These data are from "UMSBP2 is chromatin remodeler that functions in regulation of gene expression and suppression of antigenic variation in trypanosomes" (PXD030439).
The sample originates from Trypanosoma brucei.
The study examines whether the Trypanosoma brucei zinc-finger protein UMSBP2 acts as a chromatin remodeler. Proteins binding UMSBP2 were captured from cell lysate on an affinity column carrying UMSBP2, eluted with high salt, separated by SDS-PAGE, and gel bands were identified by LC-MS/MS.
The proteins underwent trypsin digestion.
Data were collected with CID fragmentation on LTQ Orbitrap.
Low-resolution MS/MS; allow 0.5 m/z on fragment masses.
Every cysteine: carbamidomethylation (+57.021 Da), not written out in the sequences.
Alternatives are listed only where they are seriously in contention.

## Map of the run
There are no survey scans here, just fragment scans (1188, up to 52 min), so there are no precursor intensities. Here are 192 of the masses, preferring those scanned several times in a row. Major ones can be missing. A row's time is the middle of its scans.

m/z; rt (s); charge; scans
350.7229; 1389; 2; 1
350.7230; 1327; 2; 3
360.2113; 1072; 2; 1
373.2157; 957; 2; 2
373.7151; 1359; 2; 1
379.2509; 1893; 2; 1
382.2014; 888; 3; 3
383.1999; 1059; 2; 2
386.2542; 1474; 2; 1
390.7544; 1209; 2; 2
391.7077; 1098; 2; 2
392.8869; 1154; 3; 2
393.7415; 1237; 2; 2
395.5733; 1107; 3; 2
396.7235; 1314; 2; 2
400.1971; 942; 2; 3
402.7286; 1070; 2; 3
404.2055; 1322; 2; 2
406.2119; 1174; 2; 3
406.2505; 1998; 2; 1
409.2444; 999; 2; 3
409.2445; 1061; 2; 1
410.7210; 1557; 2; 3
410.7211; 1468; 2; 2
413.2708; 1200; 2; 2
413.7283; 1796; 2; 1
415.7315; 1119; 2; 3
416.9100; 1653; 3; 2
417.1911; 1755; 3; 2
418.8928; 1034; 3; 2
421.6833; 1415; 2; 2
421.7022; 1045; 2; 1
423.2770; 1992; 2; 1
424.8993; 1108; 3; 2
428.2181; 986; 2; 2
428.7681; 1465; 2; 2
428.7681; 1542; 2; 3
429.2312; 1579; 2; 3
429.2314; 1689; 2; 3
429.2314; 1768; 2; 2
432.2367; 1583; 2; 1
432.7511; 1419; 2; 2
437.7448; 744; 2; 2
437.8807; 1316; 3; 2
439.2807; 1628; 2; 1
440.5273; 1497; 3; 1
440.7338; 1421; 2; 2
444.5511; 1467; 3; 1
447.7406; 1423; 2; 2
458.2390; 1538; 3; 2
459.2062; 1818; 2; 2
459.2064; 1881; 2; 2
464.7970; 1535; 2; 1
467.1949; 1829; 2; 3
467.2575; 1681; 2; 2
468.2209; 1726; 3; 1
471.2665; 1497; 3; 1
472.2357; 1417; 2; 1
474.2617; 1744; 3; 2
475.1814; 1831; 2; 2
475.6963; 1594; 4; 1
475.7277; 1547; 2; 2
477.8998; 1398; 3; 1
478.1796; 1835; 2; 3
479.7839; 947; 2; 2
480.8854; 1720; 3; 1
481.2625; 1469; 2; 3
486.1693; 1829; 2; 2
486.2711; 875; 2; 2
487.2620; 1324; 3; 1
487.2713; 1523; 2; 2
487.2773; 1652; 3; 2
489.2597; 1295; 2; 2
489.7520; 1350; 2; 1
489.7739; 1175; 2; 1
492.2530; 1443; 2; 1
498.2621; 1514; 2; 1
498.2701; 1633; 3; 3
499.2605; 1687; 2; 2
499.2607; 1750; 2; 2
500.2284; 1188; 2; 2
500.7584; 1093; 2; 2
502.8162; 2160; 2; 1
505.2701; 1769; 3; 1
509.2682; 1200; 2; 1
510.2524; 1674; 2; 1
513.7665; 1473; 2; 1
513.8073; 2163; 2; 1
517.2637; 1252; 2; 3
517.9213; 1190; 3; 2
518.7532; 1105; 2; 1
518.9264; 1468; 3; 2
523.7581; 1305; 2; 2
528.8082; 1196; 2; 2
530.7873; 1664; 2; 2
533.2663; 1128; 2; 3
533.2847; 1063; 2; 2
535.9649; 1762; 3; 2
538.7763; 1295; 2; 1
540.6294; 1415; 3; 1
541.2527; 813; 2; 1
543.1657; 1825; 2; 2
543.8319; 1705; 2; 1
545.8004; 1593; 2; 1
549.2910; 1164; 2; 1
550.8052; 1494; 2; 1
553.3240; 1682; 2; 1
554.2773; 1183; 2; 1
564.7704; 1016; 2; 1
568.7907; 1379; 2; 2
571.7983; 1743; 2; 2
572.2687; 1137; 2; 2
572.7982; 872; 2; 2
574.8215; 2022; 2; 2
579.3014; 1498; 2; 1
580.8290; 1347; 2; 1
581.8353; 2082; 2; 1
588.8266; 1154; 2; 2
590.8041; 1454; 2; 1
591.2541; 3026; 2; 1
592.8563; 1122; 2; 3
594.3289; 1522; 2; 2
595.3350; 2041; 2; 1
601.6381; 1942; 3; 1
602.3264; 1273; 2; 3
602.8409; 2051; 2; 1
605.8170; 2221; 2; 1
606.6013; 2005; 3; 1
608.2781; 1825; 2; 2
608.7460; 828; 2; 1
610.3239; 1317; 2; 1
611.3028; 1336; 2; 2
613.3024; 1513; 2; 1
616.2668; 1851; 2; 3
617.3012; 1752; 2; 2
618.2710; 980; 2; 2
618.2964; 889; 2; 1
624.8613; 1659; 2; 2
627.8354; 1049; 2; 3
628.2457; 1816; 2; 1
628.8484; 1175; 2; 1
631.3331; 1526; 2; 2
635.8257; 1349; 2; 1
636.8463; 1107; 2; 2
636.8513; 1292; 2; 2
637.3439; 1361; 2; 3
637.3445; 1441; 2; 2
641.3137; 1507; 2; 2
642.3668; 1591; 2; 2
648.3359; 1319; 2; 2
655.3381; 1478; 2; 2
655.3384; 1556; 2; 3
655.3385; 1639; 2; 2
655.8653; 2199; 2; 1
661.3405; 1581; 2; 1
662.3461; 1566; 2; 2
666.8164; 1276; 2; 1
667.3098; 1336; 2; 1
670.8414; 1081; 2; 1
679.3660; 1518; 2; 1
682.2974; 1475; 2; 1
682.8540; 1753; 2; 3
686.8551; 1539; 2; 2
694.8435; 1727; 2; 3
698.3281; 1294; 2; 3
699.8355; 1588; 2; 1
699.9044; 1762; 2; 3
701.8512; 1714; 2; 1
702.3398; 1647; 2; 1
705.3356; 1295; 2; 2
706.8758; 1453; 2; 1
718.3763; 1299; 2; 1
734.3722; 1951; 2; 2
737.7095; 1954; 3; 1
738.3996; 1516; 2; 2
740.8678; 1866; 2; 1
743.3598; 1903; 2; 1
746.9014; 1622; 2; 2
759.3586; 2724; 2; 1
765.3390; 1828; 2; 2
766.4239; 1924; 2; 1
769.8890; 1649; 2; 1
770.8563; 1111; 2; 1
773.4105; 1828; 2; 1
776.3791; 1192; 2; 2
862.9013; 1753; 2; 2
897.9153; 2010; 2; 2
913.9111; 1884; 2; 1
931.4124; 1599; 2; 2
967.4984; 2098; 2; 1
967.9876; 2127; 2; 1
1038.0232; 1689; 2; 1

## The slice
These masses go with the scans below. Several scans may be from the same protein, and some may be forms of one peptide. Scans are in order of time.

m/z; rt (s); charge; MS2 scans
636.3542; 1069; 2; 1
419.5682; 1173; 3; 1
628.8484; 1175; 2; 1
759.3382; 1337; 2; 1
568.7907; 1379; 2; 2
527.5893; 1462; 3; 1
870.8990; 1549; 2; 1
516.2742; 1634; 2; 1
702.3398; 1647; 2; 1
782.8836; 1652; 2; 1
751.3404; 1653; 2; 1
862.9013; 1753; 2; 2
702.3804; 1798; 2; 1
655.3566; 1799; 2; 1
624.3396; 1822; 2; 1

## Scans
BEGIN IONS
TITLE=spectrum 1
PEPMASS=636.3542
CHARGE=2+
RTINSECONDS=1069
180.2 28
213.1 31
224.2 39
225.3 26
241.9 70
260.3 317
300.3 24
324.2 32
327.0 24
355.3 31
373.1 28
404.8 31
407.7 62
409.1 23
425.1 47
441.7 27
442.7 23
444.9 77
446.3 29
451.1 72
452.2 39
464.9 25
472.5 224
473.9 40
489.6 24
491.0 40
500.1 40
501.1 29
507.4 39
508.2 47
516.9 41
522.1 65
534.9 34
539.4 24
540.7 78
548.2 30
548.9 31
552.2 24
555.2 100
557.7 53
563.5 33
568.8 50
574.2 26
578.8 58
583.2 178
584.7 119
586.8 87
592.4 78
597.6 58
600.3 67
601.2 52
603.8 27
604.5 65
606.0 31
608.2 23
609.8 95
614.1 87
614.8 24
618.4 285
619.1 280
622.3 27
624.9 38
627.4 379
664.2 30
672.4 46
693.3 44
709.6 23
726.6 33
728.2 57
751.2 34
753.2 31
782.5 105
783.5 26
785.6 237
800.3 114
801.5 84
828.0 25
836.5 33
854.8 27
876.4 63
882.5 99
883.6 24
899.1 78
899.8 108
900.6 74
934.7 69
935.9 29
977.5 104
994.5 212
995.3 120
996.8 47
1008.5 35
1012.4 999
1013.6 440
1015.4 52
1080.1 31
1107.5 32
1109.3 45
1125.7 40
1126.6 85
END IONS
Assigned peaks: 472.5 -> y4; 600.3 -> y5 +Q; 785.6 -> y7 +GK; 899.8 -> y8 +N; 672.4 -> b7; 800.3 -> b8 +Q; 1125.7 -> b11 +PDI; 882.5 -> y8-NH3; 355.3 -> b4-H2O; 782.5 -> b8-H2O; 994.5 -> b10-H2O; 260.3 -> y2 or b3; 1012.4 -> y9 or b10; 627.4 -> p-H2O^2; 883.6 -> y8-NH3+i; 995.3 -> b10-H2O+i
Top candidate: GTTLNGKQPDIK (confident, 99%)
From: La protein (Tb10.70.5360, Q38C07)

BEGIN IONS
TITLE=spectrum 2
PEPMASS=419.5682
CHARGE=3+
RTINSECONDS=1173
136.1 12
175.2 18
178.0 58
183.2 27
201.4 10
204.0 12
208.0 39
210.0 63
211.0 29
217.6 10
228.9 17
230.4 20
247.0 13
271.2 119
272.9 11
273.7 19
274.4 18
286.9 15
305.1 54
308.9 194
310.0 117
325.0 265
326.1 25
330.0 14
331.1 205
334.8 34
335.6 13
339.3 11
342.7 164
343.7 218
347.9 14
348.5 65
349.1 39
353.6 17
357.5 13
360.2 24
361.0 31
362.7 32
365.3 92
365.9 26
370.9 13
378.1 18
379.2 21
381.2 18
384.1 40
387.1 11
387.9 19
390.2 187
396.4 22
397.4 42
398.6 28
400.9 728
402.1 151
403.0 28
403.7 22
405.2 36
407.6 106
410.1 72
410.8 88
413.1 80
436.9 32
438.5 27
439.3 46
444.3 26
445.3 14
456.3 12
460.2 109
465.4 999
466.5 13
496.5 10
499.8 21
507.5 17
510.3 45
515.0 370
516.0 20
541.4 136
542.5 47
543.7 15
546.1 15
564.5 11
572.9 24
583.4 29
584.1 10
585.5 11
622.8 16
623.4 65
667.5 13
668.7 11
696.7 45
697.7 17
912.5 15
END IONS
Assigned peaks: 460.2 -> y4; 308.9 -> y5^2 +R; 365.3 -> y6^2 +I; 400.9 -> y7^2 +A; 465.4 -> y8^2 +E; 515.0 -> y9^2 +V; 343.7 -> y9^3; 510.3 -> b5-H2O; 623.4 -> b6-H2O; 390.2 -> b7-H2O^2
Top candidate: EVVEAIRPSEK (confident, 99%)
From: La protein (Tb10.70.5360, Q38C07)

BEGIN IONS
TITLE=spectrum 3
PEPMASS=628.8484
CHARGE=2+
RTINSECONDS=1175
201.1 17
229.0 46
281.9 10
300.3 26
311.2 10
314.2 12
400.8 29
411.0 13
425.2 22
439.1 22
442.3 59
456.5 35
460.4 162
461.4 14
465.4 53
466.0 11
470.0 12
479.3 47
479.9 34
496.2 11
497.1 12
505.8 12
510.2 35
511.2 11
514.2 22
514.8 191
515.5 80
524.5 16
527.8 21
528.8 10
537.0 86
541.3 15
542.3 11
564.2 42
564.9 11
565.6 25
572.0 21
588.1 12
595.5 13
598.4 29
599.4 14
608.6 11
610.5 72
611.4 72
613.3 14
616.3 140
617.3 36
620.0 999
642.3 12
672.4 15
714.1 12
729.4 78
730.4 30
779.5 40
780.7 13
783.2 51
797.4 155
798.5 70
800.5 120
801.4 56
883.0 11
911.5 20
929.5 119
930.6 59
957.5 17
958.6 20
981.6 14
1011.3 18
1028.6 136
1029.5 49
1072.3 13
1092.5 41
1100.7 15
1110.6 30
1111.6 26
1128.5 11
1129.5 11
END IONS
The same neutral mass as scan 2, at another charge and at about the same time. Recurring here: that scan's y4, y7^2, y8^2 and y9^2.
Assigned peaks: 460.4 -> y4; 616.3 -> y5 +R; 729.4 -> y6 +I; 800.5 -> y7 +A; 400.8 -> y7^2; 929.5 -> y8 +E; 465.4 -> y8^2; 1028.6 -> y9 +V; 514.8 -> y9^2; 229.0 -> b2 +EV; 797.4 -> b7; 1110.6 -> b10 +PSE; 442.3 -> y4-H2O; 598.4 -> y5-H2O; 510.2 -> b5-H2O; 779.5 -> b7-H2O; 1092.5 -> b10-H2O; 300.3 -> a3; 620.0 -> p-H2O^2; 461.4 -> y4+i; 511.2 -> b5-H2O+i; 617.3 -> y5+i; 730.4 -> y6+i; 780.7 -> b7-H2O+i; 798.5 -> b7+i; 801.4 -> y7+i; 930.6 -> y8+i; 1029.5 -> y9+i; 1111.6 -> b10+i
Top candidate: EVVEAIRPSEK (confident, 99%)
From: La protein (Tb10.70.5360, Q38C07)

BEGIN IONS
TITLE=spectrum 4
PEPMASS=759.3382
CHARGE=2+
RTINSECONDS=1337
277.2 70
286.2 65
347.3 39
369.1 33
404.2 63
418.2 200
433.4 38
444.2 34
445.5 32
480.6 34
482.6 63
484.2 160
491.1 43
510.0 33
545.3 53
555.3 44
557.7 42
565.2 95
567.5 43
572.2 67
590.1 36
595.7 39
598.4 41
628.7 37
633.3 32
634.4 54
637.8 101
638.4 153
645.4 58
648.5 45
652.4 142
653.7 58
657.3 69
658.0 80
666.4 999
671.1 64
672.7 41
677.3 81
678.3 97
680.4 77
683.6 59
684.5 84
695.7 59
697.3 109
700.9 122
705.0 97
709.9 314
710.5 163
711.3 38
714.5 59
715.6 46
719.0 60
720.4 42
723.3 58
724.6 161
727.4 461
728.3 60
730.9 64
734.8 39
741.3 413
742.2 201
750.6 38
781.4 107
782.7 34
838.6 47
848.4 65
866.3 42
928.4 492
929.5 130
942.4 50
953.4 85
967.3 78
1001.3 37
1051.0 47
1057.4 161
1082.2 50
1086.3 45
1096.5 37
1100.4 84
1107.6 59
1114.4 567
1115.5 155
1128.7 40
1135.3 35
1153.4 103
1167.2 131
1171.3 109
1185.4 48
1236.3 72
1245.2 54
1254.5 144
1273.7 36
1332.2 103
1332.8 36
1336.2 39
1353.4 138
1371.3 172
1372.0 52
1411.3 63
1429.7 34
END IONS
Assigned peaks: 347.3 -> y3 +TVK; 418.2 -> y4 +A; 565.2 -> y5 +F; 652.4 -> y6 +S; 781.4 -> y7 +E; 928.4 -> y8 +M(+15.99); 1057.4 -> y9 +E; 1114.4 -> y10 +G; 557.7 -> y10^2; 637.8 -> y11^2 +C; 666.4 -> y12^2 +G; 709.9 -> y13^2 +S; 404.2 -> b4; 590.1 -> b6 +GE; 866.3 -> b8 +M(+15.99)E; 1100.4 -> b10 +SF; 1171.3 -> b11 +A; 634.4 -> y6-H2O; 1096.5 -> y10-H2O; 700.9 -> y13-H2O^2; 572.2 -> b6-H2O; 1153.4 -> b11-H2O; 1254.5 -> b12-H2O; 929.5 -> y8+i; 1115.5 -> y10+i
Top candidate: VSGCGEM(+15.99)ESFATVK (confident, 99%)
From: La protein (Tb10.70.5360, Q38C07)

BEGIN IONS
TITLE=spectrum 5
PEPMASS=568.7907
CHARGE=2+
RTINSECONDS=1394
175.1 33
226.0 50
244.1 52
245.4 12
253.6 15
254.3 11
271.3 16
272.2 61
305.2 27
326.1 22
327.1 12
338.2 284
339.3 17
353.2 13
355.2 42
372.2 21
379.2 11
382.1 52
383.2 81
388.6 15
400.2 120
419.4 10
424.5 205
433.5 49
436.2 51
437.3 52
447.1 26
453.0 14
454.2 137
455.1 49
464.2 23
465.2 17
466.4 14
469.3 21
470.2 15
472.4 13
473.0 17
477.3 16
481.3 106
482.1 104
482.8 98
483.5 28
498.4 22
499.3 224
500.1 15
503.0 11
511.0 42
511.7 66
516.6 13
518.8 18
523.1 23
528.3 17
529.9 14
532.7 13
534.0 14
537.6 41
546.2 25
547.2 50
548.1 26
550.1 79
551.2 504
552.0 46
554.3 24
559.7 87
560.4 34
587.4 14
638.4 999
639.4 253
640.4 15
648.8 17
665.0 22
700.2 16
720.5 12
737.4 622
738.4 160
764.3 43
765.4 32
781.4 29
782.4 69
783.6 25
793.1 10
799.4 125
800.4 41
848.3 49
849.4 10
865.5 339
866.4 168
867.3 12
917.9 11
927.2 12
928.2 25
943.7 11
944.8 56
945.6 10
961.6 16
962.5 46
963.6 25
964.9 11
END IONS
Assigned peaks: 175.1 -> y1 +R; 338.2 -> y2 +Y; 437.3 -> y3 +V; 551.2 -> y4 +N; 638.4 -> y5 +S; 737.4 -> y6 +V; 865.5 -> y7 +Q; 482.8 -> y8^2 +V; 272.2 -> b3 +N(+0.98)GV; 400.2 -> b4 +Q; 499.3 -> b5 +V; 799.4 -> b8 +SNV; 962.5 -> b9 +Y; 424.5 -> y7-H2O^2; 382.1 -> b4-H2O; 383.2 -> b4-NH3; 481.3 -> b5-H2O; 781.4 -> b8-H2O; 782.4 -> b8-NH3; 244.1 -> a3; 372.2 -> a4; 559.7 -> p-H2O^2; 500.1 -> b5+i; 552.0 -> y4+i; 639.4 -> y5+i; 738.4 -> y6+i; 800.4 -> b8+i; 866.4 -> y7+i; 963.6 -> b9+i
Top candidate: N(+0.98)GVQVSNVYR (probable, 95%)
From: Ribokinase (Tb11.03.0090, Q387E8)

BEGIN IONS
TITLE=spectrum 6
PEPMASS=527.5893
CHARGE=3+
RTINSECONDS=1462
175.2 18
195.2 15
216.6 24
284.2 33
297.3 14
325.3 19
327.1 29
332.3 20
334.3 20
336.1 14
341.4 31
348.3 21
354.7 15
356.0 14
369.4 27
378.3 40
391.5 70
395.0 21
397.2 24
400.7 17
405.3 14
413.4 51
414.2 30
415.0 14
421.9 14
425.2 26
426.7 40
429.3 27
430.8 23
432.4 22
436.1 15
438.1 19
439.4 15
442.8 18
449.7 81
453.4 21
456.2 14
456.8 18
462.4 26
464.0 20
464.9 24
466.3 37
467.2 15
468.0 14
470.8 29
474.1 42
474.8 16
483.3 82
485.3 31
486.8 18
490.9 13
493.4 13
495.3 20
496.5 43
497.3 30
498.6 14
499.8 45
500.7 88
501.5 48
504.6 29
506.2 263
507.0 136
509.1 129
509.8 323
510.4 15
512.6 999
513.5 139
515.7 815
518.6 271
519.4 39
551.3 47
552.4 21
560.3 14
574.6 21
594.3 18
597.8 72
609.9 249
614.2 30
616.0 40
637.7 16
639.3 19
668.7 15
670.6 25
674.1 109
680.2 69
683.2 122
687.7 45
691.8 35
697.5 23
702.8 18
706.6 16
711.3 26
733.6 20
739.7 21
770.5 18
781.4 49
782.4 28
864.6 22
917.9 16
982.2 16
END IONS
Assigned peaks: 551.3 -> y4; 680.2 -> y5 +E; 781.4 -> y6 +T; 426.7 -> y7^2 +A; 483.3 -> y8^2 +L; 683.2 -> y12^2; 515.7 -> b10^2; 609.9 -> y11-H2O^2; 674.1 -> y12-H2O^2; 327.1 -> b3-H2O; 552.4 -> y4+i
Top candidate: DTQSAILATEEM(+15.99)QK (confident, 99%)
From: Ribokinase (Tb11.03.0090, Q387E8)

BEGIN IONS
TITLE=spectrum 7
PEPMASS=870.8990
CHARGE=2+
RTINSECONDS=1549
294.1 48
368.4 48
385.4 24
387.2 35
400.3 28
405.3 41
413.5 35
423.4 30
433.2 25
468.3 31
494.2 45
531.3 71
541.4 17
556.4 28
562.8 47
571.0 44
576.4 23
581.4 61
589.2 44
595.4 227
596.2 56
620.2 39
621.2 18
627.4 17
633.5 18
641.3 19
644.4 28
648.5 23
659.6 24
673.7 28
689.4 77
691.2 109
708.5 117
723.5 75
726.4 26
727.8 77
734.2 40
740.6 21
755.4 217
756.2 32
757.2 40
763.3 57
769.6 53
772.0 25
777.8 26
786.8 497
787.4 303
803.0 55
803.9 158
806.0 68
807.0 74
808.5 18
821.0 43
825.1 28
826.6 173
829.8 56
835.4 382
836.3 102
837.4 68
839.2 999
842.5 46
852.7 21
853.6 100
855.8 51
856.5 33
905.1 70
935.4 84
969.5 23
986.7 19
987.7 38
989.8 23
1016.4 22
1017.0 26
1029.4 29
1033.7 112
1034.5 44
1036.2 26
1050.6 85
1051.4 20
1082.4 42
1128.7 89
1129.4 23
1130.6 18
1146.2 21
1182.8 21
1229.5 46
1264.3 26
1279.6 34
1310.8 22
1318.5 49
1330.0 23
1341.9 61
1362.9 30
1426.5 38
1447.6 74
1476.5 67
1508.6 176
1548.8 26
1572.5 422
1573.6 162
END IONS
Assigned peaks: 294.1 -> y2 +M(+15.99)K; 494.2 -> y4 +AE; 595.4 -> y5 +T; 708.5 -> y6 +L; 935.4 -> y8 +VQ; 1050.6 -> y9 +D; 1572.5 -> y13; 786.8 -> y13^2; 835.4 -> y14^2 +P; 576.4 -> b5; 691.2 -> b6 +D; 1318.5 -> b12; 1447.6 -> b13 +E; 826.6 -> y14-H2O^2; 1016.4 -> b9-NH3; 1128.7 -> b10-H2O; 1129.4 -> b10-NH3; 1229.5 -> b11-H2O; 1033.7 -> b9 or y9-NH3; 596.2 -> y5+i; 1130.6 -> b10-NH3+i; 1573.6 -> y13+i
Top candidate: APPM(+15.99)YDDVQLTAEM(+15.99)K (confident, 99%)
From: La protein (Tb10.70.5360, Q38C07)

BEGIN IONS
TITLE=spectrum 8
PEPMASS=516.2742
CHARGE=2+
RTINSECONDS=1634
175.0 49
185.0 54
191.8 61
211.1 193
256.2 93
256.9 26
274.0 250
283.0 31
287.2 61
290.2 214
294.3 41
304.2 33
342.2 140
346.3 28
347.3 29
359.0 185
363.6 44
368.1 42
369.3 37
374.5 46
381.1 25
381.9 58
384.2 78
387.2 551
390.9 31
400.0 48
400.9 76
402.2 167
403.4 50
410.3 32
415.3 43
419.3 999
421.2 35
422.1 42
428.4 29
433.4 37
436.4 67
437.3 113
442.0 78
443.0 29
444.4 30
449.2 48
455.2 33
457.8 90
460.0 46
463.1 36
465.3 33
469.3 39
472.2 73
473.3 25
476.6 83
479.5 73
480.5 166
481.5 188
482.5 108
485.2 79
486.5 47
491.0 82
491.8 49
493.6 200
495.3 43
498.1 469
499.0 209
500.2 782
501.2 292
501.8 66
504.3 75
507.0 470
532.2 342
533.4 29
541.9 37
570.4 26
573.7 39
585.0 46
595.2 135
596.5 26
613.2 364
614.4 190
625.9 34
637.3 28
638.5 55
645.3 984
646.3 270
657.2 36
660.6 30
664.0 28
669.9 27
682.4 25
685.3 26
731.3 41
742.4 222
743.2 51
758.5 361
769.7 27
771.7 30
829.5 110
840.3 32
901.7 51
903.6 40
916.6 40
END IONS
Assigned peaks: 290.2 -> y2 +DR; 419.3 -> y3 +E; 532.2 -> y4 +L; 645.3 -> y5 +L; 758.5 -> y6 +L; 829.5 -> y7 +A; 274.0 -> b3 +DSA; 387.2 -> b4 +L; 500.2 -> b5 +L; 613.2 -> b6 +L; 742.4 -> b7 +E; 402.2 -> y3-NH3; 185.0 -> b2-H2O; 256.2 -> b3-H2O; 595.2 -> b6-H2O; 507.0 -> p-H2O^2; 501.2 -> b5+i; 614.4 -> b6+i; 646.3 -> y5+i
Top candidate: DSALLLEDR (confident, 99%)
From: Paraflagellar rod component (25N14.185, Q586J7)

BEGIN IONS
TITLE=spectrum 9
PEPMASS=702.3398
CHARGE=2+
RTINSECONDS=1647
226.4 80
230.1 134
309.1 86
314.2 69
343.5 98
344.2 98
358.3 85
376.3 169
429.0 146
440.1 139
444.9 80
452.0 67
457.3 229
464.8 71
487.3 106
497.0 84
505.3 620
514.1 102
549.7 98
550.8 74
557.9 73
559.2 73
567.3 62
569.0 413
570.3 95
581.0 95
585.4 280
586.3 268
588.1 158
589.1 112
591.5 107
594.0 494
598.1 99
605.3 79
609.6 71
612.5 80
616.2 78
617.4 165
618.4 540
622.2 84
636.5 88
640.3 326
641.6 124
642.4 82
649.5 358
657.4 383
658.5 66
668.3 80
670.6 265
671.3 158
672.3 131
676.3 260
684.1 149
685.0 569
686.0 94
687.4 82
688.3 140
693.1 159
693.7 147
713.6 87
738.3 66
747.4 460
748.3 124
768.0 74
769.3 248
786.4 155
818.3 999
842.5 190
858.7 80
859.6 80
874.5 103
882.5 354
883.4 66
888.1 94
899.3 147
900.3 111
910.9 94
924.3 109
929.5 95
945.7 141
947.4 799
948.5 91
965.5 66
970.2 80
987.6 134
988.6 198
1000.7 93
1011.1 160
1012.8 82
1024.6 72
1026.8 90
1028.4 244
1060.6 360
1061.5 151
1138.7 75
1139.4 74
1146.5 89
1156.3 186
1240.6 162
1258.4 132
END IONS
Assigned peaks: 376.3 -> y3 +QTK; 505.3 -> y4 +E; 618.4 -> y5 +L; 747.4 -> y6 +E; 818.3 -> y7 +A; 947.4 -> y8 +E; 1060.6 -> y9 +L; 588.1 -> y10^2 +N; 230.1 -> b2 +ND; 344.2 -> b3 +N; 457.3 -> b4 +L; 657.4 -> b6 +EA; 786.4 -> b7 +E; 899.3 -> b8 +L; 1028.4 -> b9 +E; 487.3 -> y4-H2O; 929.5 -> y8-H2O; 640.3 -> b6-NH3; 769.3 -> b7-NH3; 1138.7 -> b10-H2O; 1139.4 -> b10-NH3; 1240.6 -> b11-NH3; 658.5 -> b6+i; 748.3 -> y6+i; 948.5 -> y8+i; 1061.5 -> y9+i
Top candidate: NDNLEAELEQTK (confident, 99%)
From: Trypanosoma glutamic acid/alanine-rich protein domain-containing protein (Tb05.45E22.280, Q57Z47)

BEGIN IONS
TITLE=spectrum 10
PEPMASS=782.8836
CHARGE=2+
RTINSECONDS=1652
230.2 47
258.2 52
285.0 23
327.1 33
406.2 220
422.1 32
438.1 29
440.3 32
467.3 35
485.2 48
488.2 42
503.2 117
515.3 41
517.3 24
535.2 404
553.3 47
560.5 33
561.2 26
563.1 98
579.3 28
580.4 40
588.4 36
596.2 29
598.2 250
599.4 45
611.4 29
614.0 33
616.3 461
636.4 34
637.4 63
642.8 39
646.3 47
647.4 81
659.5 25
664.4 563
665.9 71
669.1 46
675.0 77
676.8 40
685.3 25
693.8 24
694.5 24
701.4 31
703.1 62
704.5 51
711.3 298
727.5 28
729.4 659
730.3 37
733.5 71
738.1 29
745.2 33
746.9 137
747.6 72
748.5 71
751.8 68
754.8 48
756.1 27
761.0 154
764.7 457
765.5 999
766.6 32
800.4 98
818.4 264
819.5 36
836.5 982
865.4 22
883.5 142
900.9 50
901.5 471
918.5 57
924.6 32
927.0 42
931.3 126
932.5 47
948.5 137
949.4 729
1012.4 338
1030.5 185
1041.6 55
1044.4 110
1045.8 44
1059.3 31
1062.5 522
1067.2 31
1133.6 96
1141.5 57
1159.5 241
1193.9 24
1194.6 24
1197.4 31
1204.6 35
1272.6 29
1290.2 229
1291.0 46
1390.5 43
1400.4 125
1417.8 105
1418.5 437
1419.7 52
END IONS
Against scan 6, the neutral mass is about 15.99 Da lighter. Shifted by that mass: that scan's y4 to 535.2, y5 to 664.4, y6 to 765.5.
Assigned peaks: 406.2 -> y3 +MQK; 535.2 -> y4 +E; 664.4 -> y5 +E; 765.5 -> y6 +T; 836.5 -> y7 +A; 949.4 -> y8 +L; 1062.5 -> y9 +I; 1133.6 -> y10 +A; 503.2 -> b5; 616.3 -> b6 +I; 729.4 -> b7 +L; 800.4 -> b8 +A; 901.5 -> b9 +T; 1030.5 -> b10 +E; 1159.5 -> b11 +E; 1418.5 -> b13 +MQ; 258.2 -> y2-NH3; 646.3 -> y5-H2O; 818.4 -> y7-H2O; 327.1 -> b3-H2O; 485.2 -> b5-H2O; 598.2 -> b6-H2O; 711.3 -> b7-H2O; 883.5 -> b9-H2O; 1012.4 -> b10-H2O; 1141.5 -> b11-H2O; 1272.6 -> b12-H2O; 701.4 -> a7; 730.3 -> b7+i; 766.6 -> y6+i; 819.5 -> y7-H2O+i; 1419.7 -> b13+i
Top candidate: DTQSAILATEEMQK (confident, 99%)
From: Ribokinase (Tb11.03.0090, Q387E8)

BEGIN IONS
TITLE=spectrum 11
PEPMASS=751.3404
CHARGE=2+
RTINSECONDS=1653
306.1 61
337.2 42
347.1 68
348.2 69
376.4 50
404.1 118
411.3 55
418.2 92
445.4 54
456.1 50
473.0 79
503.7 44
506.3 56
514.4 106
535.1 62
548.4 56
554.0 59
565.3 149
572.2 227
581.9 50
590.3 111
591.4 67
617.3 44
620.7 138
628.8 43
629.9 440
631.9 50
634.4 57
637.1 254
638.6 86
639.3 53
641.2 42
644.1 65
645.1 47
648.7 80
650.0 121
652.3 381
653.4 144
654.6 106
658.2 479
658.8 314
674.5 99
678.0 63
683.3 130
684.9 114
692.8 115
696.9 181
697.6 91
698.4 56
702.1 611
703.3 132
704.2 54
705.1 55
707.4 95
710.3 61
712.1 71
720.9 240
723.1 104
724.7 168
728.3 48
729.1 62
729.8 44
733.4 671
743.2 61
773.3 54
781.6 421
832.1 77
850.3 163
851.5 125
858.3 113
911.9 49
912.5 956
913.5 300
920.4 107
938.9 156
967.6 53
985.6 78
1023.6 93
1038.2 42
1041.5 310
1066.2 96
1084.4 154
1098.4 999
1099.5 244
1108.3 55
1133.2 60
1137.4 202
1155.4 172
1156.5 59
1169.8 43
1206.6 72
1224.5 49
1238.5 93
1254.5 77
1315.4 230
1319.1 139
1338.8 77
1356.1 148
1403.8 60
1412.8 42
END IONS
Compared with scan 4, the neutral mass is about 16.00 Da lighter. The peaks in common include that scan's b4, b6, y3, y4, y5, y6 and y7. Moved by the same mass: scan 4's b8 to 850.3, b10 to 1084.4, b11 to 1155.4, y8 to 912.5, y9 to 1041.5.
Assigned peaks: 347.1 -> y3 +TVK; 418.2 -> y4 +A; 565.3 -> y5 +F; 652.3 -> y6 +S; 781.6 -> y7 +E; 912.5 -> y8 +M; 1041.5 -> y9 +E; 1098.4 -> y10 +G; 629.9 -> y11^2 +C; 1315.4 -> y12 +G; 658.2 -> y12^2; 702.1 -> y13^2 +S; 404.1 -> b4; 590.3 -> b6 +GE; 850.3 -> b8 +ME; 1084.4 -> b10 +SF; 1155.4 -> b11 +A; 572.2 -> b6-H2O; 832.1 -> b8-H2O; 1066.2 -> b10-H2O; 1137.4 -> b11-H2O; 1238.5 -> b12-H2O; 653.4 -> y6+i; 913.5 -> y8+i; 1099.5 -> y10+i; 1156.5 -> b11+i
Top candidate: VSGCGEMESFATVK (confident, 99%)
From: La protein (Tb10.70.5360, Q38C07)

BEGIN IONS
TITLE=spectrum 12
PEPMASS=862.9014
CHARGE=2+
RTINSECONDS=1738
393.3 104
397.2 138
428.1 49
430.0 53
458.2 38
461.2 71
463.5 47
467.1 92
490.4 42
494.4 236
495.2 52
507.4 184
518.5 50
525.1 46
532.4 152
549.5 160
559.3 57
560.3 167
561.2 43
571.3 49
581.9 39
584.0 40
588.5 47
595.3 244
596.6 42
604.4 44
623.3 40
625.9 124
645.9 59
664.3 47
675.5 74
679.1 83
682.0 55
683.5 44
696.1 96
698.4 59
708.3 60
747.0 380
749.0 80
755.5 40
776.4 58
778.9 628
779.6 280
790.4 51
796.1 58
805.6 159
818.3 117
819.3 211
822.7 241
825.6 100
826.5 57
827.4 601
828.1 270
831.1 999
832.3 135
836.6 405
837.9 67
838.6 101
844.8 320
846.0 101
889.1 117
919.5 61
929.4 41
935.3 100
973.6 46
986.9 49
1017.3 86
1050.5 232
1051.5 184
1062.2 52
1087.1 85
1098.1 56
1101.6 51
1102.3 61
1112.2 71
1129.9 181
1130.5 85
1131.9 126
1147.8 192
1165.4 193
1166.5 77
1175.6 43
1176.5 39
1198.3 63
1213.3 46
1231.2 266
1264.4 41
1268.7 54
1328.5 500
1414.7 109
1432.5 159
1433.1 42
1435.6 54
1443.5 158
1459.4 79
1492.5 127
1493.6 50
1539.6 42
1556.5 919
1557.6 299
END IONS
Compared with scan 7, this peptide measures about 16.00 Da lighter. The peaks in common include that scan's y4, y5, y6, y8 and y9. Moved by the same mass, divided by the ion's charge: scan 7's b5 to 560.3, y13 to 1556.5, y13^2 to 778.9, y14^2 to 827.4.
Assigned peaks: 494.4 -> y4; 595.3 -> y5 +T; 708.3 -> y6 +L; 836.6 -> y7 +Q; 935.3 -> y8 +V; 1050.5 -> y9 +D; 1165.4 -> y10 +D; 1328.5 -> y11 +Y; 1556.5 -> y13 +PM; 778.9 -> y13^2; 827.4 -> y14^2 +P; 397.2 -> b4; 560.3 -> b5 +Y; 790.4 -> b7 +DD; 1017.3 -> b9 +VQ; 1130.5 -> b10 +L; 819.3 -> y7-NH3; 1539.6 -> y13-NH3; 1414.7 -> b13-NH3; 532.4 -> a5; 495.2 -> y4+i; 561.2 -> b5+i; 1051.5 -> y9+i; 1166.5 -> y10+i; 1557.6 -> y13+i
Top candidate: APPMYDDVQLTAEM(+15.99)K (confident, 99%)
From: La protein (Tb10.70.5360, Q38C07)

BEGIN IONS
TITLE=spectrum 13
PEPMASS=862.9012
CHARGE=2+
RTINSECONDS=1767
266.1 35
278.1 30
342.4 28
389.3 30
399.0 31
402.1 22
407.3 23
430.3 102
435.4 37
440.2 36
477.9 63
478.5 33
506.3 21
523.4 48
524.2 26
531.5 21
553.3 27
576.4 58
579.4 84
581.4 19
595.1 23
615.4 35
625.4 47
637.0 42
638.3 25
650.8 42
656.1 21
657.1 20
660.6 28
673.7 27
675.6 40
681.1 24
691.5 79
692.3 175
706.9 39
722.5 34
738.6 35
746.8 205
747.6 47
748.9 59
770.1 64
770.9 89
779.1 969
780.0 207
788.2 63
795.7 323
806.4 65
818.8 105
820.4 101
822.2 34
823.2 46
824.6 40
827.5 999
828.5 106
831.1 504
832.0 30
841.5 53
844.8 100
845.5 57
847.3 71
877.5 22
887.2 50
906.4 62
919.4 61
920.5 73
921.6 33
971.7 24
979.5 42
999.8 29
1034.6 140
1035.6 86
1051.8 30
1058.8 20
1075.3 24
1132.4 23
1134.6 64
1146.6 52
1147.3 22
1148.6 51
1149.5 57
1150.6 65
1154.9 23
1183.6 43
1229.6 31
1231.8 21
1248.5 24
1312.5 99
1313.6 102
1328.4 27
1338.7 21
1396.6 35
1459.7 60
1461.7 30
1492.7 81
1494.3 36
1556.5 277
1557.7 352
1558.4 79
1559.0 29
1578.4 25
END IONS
Same precursor as scan 12 and at about the same time. A modification may sit on another residue here, which would move the fragments between the two sites. Recurring here: that scan's y13, y13^2 and y14^2.
Assigned peaks: 278.1 -> y2 +MK; 407.3 -> y3 +E; 579.4 -> y5 +TA; 692.3 -> y6 +L; 820.4 -> y7 +Q; 919.4 -> y8 +V; 1034.6 -> y9 +D; 1149.5 -> y10 +D; 1312.5 -> y11 +Y; 1459.7 -> y12 +M(+15.99); 1556.5 -> y13 +P; 779.1 -> y13^2; 827.5 -> y14^2 +P; 266.1 -> b3 +APP; 576.4 -> b5 +M(+15.99)Y; 806.4 -> b7 +DD; 1146.6 -> b10 +VQL; 1229.6 -> b11-H2O; 1035.6 -> y9+i; 1313.6 -> y11+i
Top candidate: APPM(+15.99)YDDVQLTAEMK (confident, 99%)
From: La protein (Tb10.70.5360, Q38C07)

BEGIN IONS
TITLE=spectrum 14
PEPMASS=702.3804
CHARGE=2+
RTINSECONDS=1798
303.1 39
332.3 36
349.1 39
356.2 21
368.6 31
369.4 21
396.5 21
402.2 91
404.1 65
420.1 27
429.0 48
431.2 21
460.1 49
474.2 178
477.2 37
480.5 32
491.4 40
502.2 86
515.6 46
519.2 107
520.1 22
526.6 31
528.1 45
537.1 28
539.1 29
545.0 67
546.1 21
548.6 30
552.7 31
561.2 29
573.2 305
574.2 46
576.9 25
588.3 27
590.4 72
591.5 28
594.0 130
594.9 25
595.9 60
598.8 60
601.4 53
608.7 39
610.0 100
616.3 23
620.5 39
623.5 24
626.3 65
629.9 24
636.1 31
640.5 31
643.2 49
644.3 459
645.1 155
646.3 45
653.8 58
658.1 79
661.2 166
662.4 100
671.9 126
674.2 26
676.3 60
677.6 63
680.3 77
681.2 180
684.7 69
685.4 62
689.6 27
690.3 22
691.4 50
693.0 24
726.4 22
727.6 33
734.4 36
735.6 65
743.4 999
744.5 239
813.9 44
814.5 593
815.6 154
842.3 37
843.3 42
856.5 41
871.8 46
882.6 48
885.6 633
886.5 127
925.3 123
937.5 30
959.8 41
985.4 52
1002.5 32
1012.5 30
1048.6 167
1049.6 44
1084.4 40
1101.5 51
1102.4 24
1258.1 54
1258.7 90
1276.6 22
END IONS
Assigned peaks: 402.2 -> y3 +VQR; 743.4 -> y6 +PML; 814.5 -> y7 +A; 885.6 -> y8 +A; 1048.6 -> y9 +Y; 356.2 -> b4; 519.2 -> b5 +Y; 590.4 -> b6 +A; 661.2 -> b7 +A; 1002.5 -> b10 +PML; 726.4 -> y6-NH3; 502.2 -> b5-NH3; 644.3 -> b7-NH3; 520.1 -> b5+i; 591.5 -> b6+i; 645.1 -> b7-NH3+i; 744.5 -> y6+i; 815.6 -> y7+i; 886.5 -> y8+i; 1049.6 -> y9+i
Top candidate: LGANYAAPMLVQR (confident, 99%)
From: Branched-chain amino acid aminotransferase, putative (30M24.285, Q586R0)

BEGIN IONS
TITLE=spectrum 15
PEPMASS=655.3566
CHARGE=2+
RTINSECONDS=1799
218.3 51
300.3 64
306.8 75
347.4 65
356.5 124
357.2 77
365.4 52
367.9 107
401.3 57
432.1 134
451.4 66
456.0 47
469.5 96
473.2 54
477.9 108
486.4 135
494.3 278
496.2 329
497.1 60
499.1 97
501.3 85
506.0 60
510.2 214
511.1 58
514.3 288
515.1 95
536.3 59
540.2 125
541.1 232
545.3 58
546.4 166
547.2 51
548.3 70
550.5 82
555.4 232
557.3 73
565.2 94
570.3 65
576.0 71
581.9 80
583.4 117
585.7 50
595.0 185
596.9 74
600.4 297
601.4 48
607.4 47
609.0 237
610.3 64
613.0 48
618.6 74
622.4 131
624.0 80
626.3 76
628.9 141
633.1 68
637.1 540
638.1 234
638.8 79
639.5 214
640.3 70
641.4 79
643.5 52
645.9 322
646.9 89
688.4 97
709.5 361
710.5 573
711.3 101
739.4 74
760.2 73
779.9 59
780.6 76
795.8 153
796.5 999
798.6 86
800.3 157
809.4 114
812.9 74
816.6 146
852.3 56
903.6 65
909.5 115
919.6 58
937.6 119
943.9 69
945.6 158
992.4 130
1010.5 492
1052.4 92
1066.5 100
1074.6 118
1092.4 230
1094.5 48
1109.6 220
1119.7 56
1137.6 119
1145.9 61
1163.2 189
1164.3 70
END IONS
Assigned peaks: 218.3 -> y2 +AK; 365.4 -> y3 +F; 494.3 -> y4 +E; 622.4 -> y5 +Q; 709.5 -> y6 +S; 796.5 -> y7 +S; 909.5 -> y8 +L; 1010.5 -> y9 +T; 1109.6 -> y10 +V; 555.4 -> y10^2; 300.3 -> b3 +SIV; 401.3 -> b4 +T; 514.3 -> b5 +L; 688.4 -> b7 +SS; 816.6 -> b8 +Q; 945.6 -> b9 +E; 496.2 -> b5-H2O; 583.4 -> b6-H2O; 798.6 -> b8-H2O; 1074.6 -> b10-H2O; 486.4 -> a5; 645.9 -> p-H2O^2; 497.1 -> b5-H2O+i; 515.1 -> b5+i
Top candidate: SIVTLSSQEFAK (confident, 99%)
From: DNA sliding clamp PCNA (Tb09.160.3710, Q38F34)

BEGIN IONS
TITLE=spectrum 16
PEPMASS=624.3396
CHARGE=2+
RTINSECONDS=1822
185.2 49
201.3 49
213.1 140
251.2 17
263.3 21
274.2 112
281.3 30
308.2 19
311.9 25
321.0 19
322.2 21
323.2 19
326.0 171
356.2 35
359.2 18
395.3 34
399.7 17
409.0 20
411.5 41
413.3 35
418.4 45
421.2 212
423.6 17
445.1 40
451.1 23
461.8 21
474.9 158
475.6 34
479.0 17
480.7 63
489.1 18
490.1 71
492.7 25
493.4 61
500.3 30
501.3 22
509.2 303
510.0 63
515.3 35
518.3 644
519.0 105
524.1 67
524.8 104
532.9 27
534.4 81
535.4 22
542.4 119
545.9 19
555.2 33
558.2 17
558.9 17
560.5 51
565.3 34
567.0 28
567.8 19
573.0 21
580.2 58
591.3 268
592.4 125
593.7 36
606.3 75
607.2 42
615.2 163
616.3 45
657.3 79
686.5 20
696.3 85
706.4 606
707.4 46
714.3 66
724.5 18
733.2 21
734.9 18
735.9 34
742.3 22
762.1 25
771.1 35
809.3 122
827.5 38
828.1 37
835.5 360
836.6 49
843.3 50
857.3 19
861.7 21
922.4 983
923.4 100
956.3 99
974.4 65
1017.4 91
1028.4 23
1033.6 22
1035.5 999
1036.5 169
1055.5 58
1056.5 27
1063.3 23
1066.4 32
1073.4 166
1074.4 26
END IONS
Assigned peaks: 274.2 -> y2 +VR; 421.2 -> y3 +M(+15.99); 534.4 -> y4 +L; 591.3 -> y5 +G; 706.4 -> y6 +D; 835.5 -> y7 +E; 922.4 -> y8 +S; 1035.5 -> y9 +L; 518.3 -> y9^2; 213.1 -> b2 +LV; 326.0 -> b3 +L; 413.3 -> b4 +S; 542.4 -> b5 +E; 657.3 -> b6 +D; 714.3 -> b7 +G; 827.5 -> b8 +L; 974.4 -> b9 +M(+15.99); 1073.4 -> b10 +V; 1017.4 -> y9-H2O; 509.2 -> y9-H2O^2; 395.3 -> b4-H2O; 696.3 -> b7-H2O; 809.3 -> b8-H2O; 956.3 -> b9-H2O; 1055.5 -> b10-H2O; 185.2 -> a2; 615.2 -> p-H2O^2; 535.4 -> y4+i; 592.4 -> y5+i; 707.4 -> y6+i; 836.6 -> y7+i; 923.4 -> y8+i; 1036.5 -> y9+i; 1056.5 -> b10-H2O+i; 1074.4 -> b10+i
Top candidate: LVLSEDGLM(+15.99)VR (confident, 99%)
From: La protein (Tb10.70.5360, Q38C07)

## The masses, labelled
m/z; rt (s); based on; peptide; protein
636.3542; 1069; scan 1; GTTLNGKQPDIK; La protein (Q38C07)
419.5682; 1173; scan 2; EVVEAIRPSEK; La protein (Q38C07)
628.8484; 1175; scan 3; EVVEAIRPSEK; La protein (Q38C07)
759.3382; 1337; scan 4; VSGCGEM(+15.99)ESFATVK; La protein (Q38C07)
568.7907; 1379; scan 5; N(+0.98)GVQVSNVYR; Ribokinase (Q387E8)
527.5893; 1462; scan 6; DTQSAILATEEM(+15.99)QK; Ribokinase (Q387E8)
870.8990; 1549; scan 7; APPM(+15.99)YDDVQLTAEM(+15.99)K; La protein (Q38C07)
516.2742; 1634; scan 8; DSALLLEDR; 25N14.185
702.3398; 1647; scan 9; NDNLEAELEQTK; Tb05.45E22.280
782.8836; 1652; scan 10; DTQSAILATEEMQK; Ribokinase (Q387E8)
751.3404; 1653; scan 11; VSGCGEMESFATVK; La protein (Q38C07)
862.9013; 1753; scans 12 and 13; APPMYDDVQLTAEM(+15.99)K; La protein (Q38C07)
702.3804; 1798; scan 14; LGANYAAPMLVQR; 30M24.285
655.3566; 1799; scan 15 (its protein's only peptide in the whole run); SIVTLSSQEFAK; DNA sliding clamp PCNA (Q38F34) (rests on one peptide)
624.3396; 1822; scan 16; LVLSEDGLM(+15.99)VR; La protein (Q38C07)

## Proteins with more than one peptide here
- Scans 1, 2, 3, 4, 7, 11, 12, 13 and 16: 5 peptides of La protein (Tb10.70.5360, Q38C07). These scans cover residues 62-83, 163-177, 220-233 and 276-287 of its 335 residues.
- Scans 5, 6 and 10: 2 peptides of Ribokinase (Tb11.03.0090, Q387E8). These scans cover residues 91-100 and 223-236 of its 333 residues.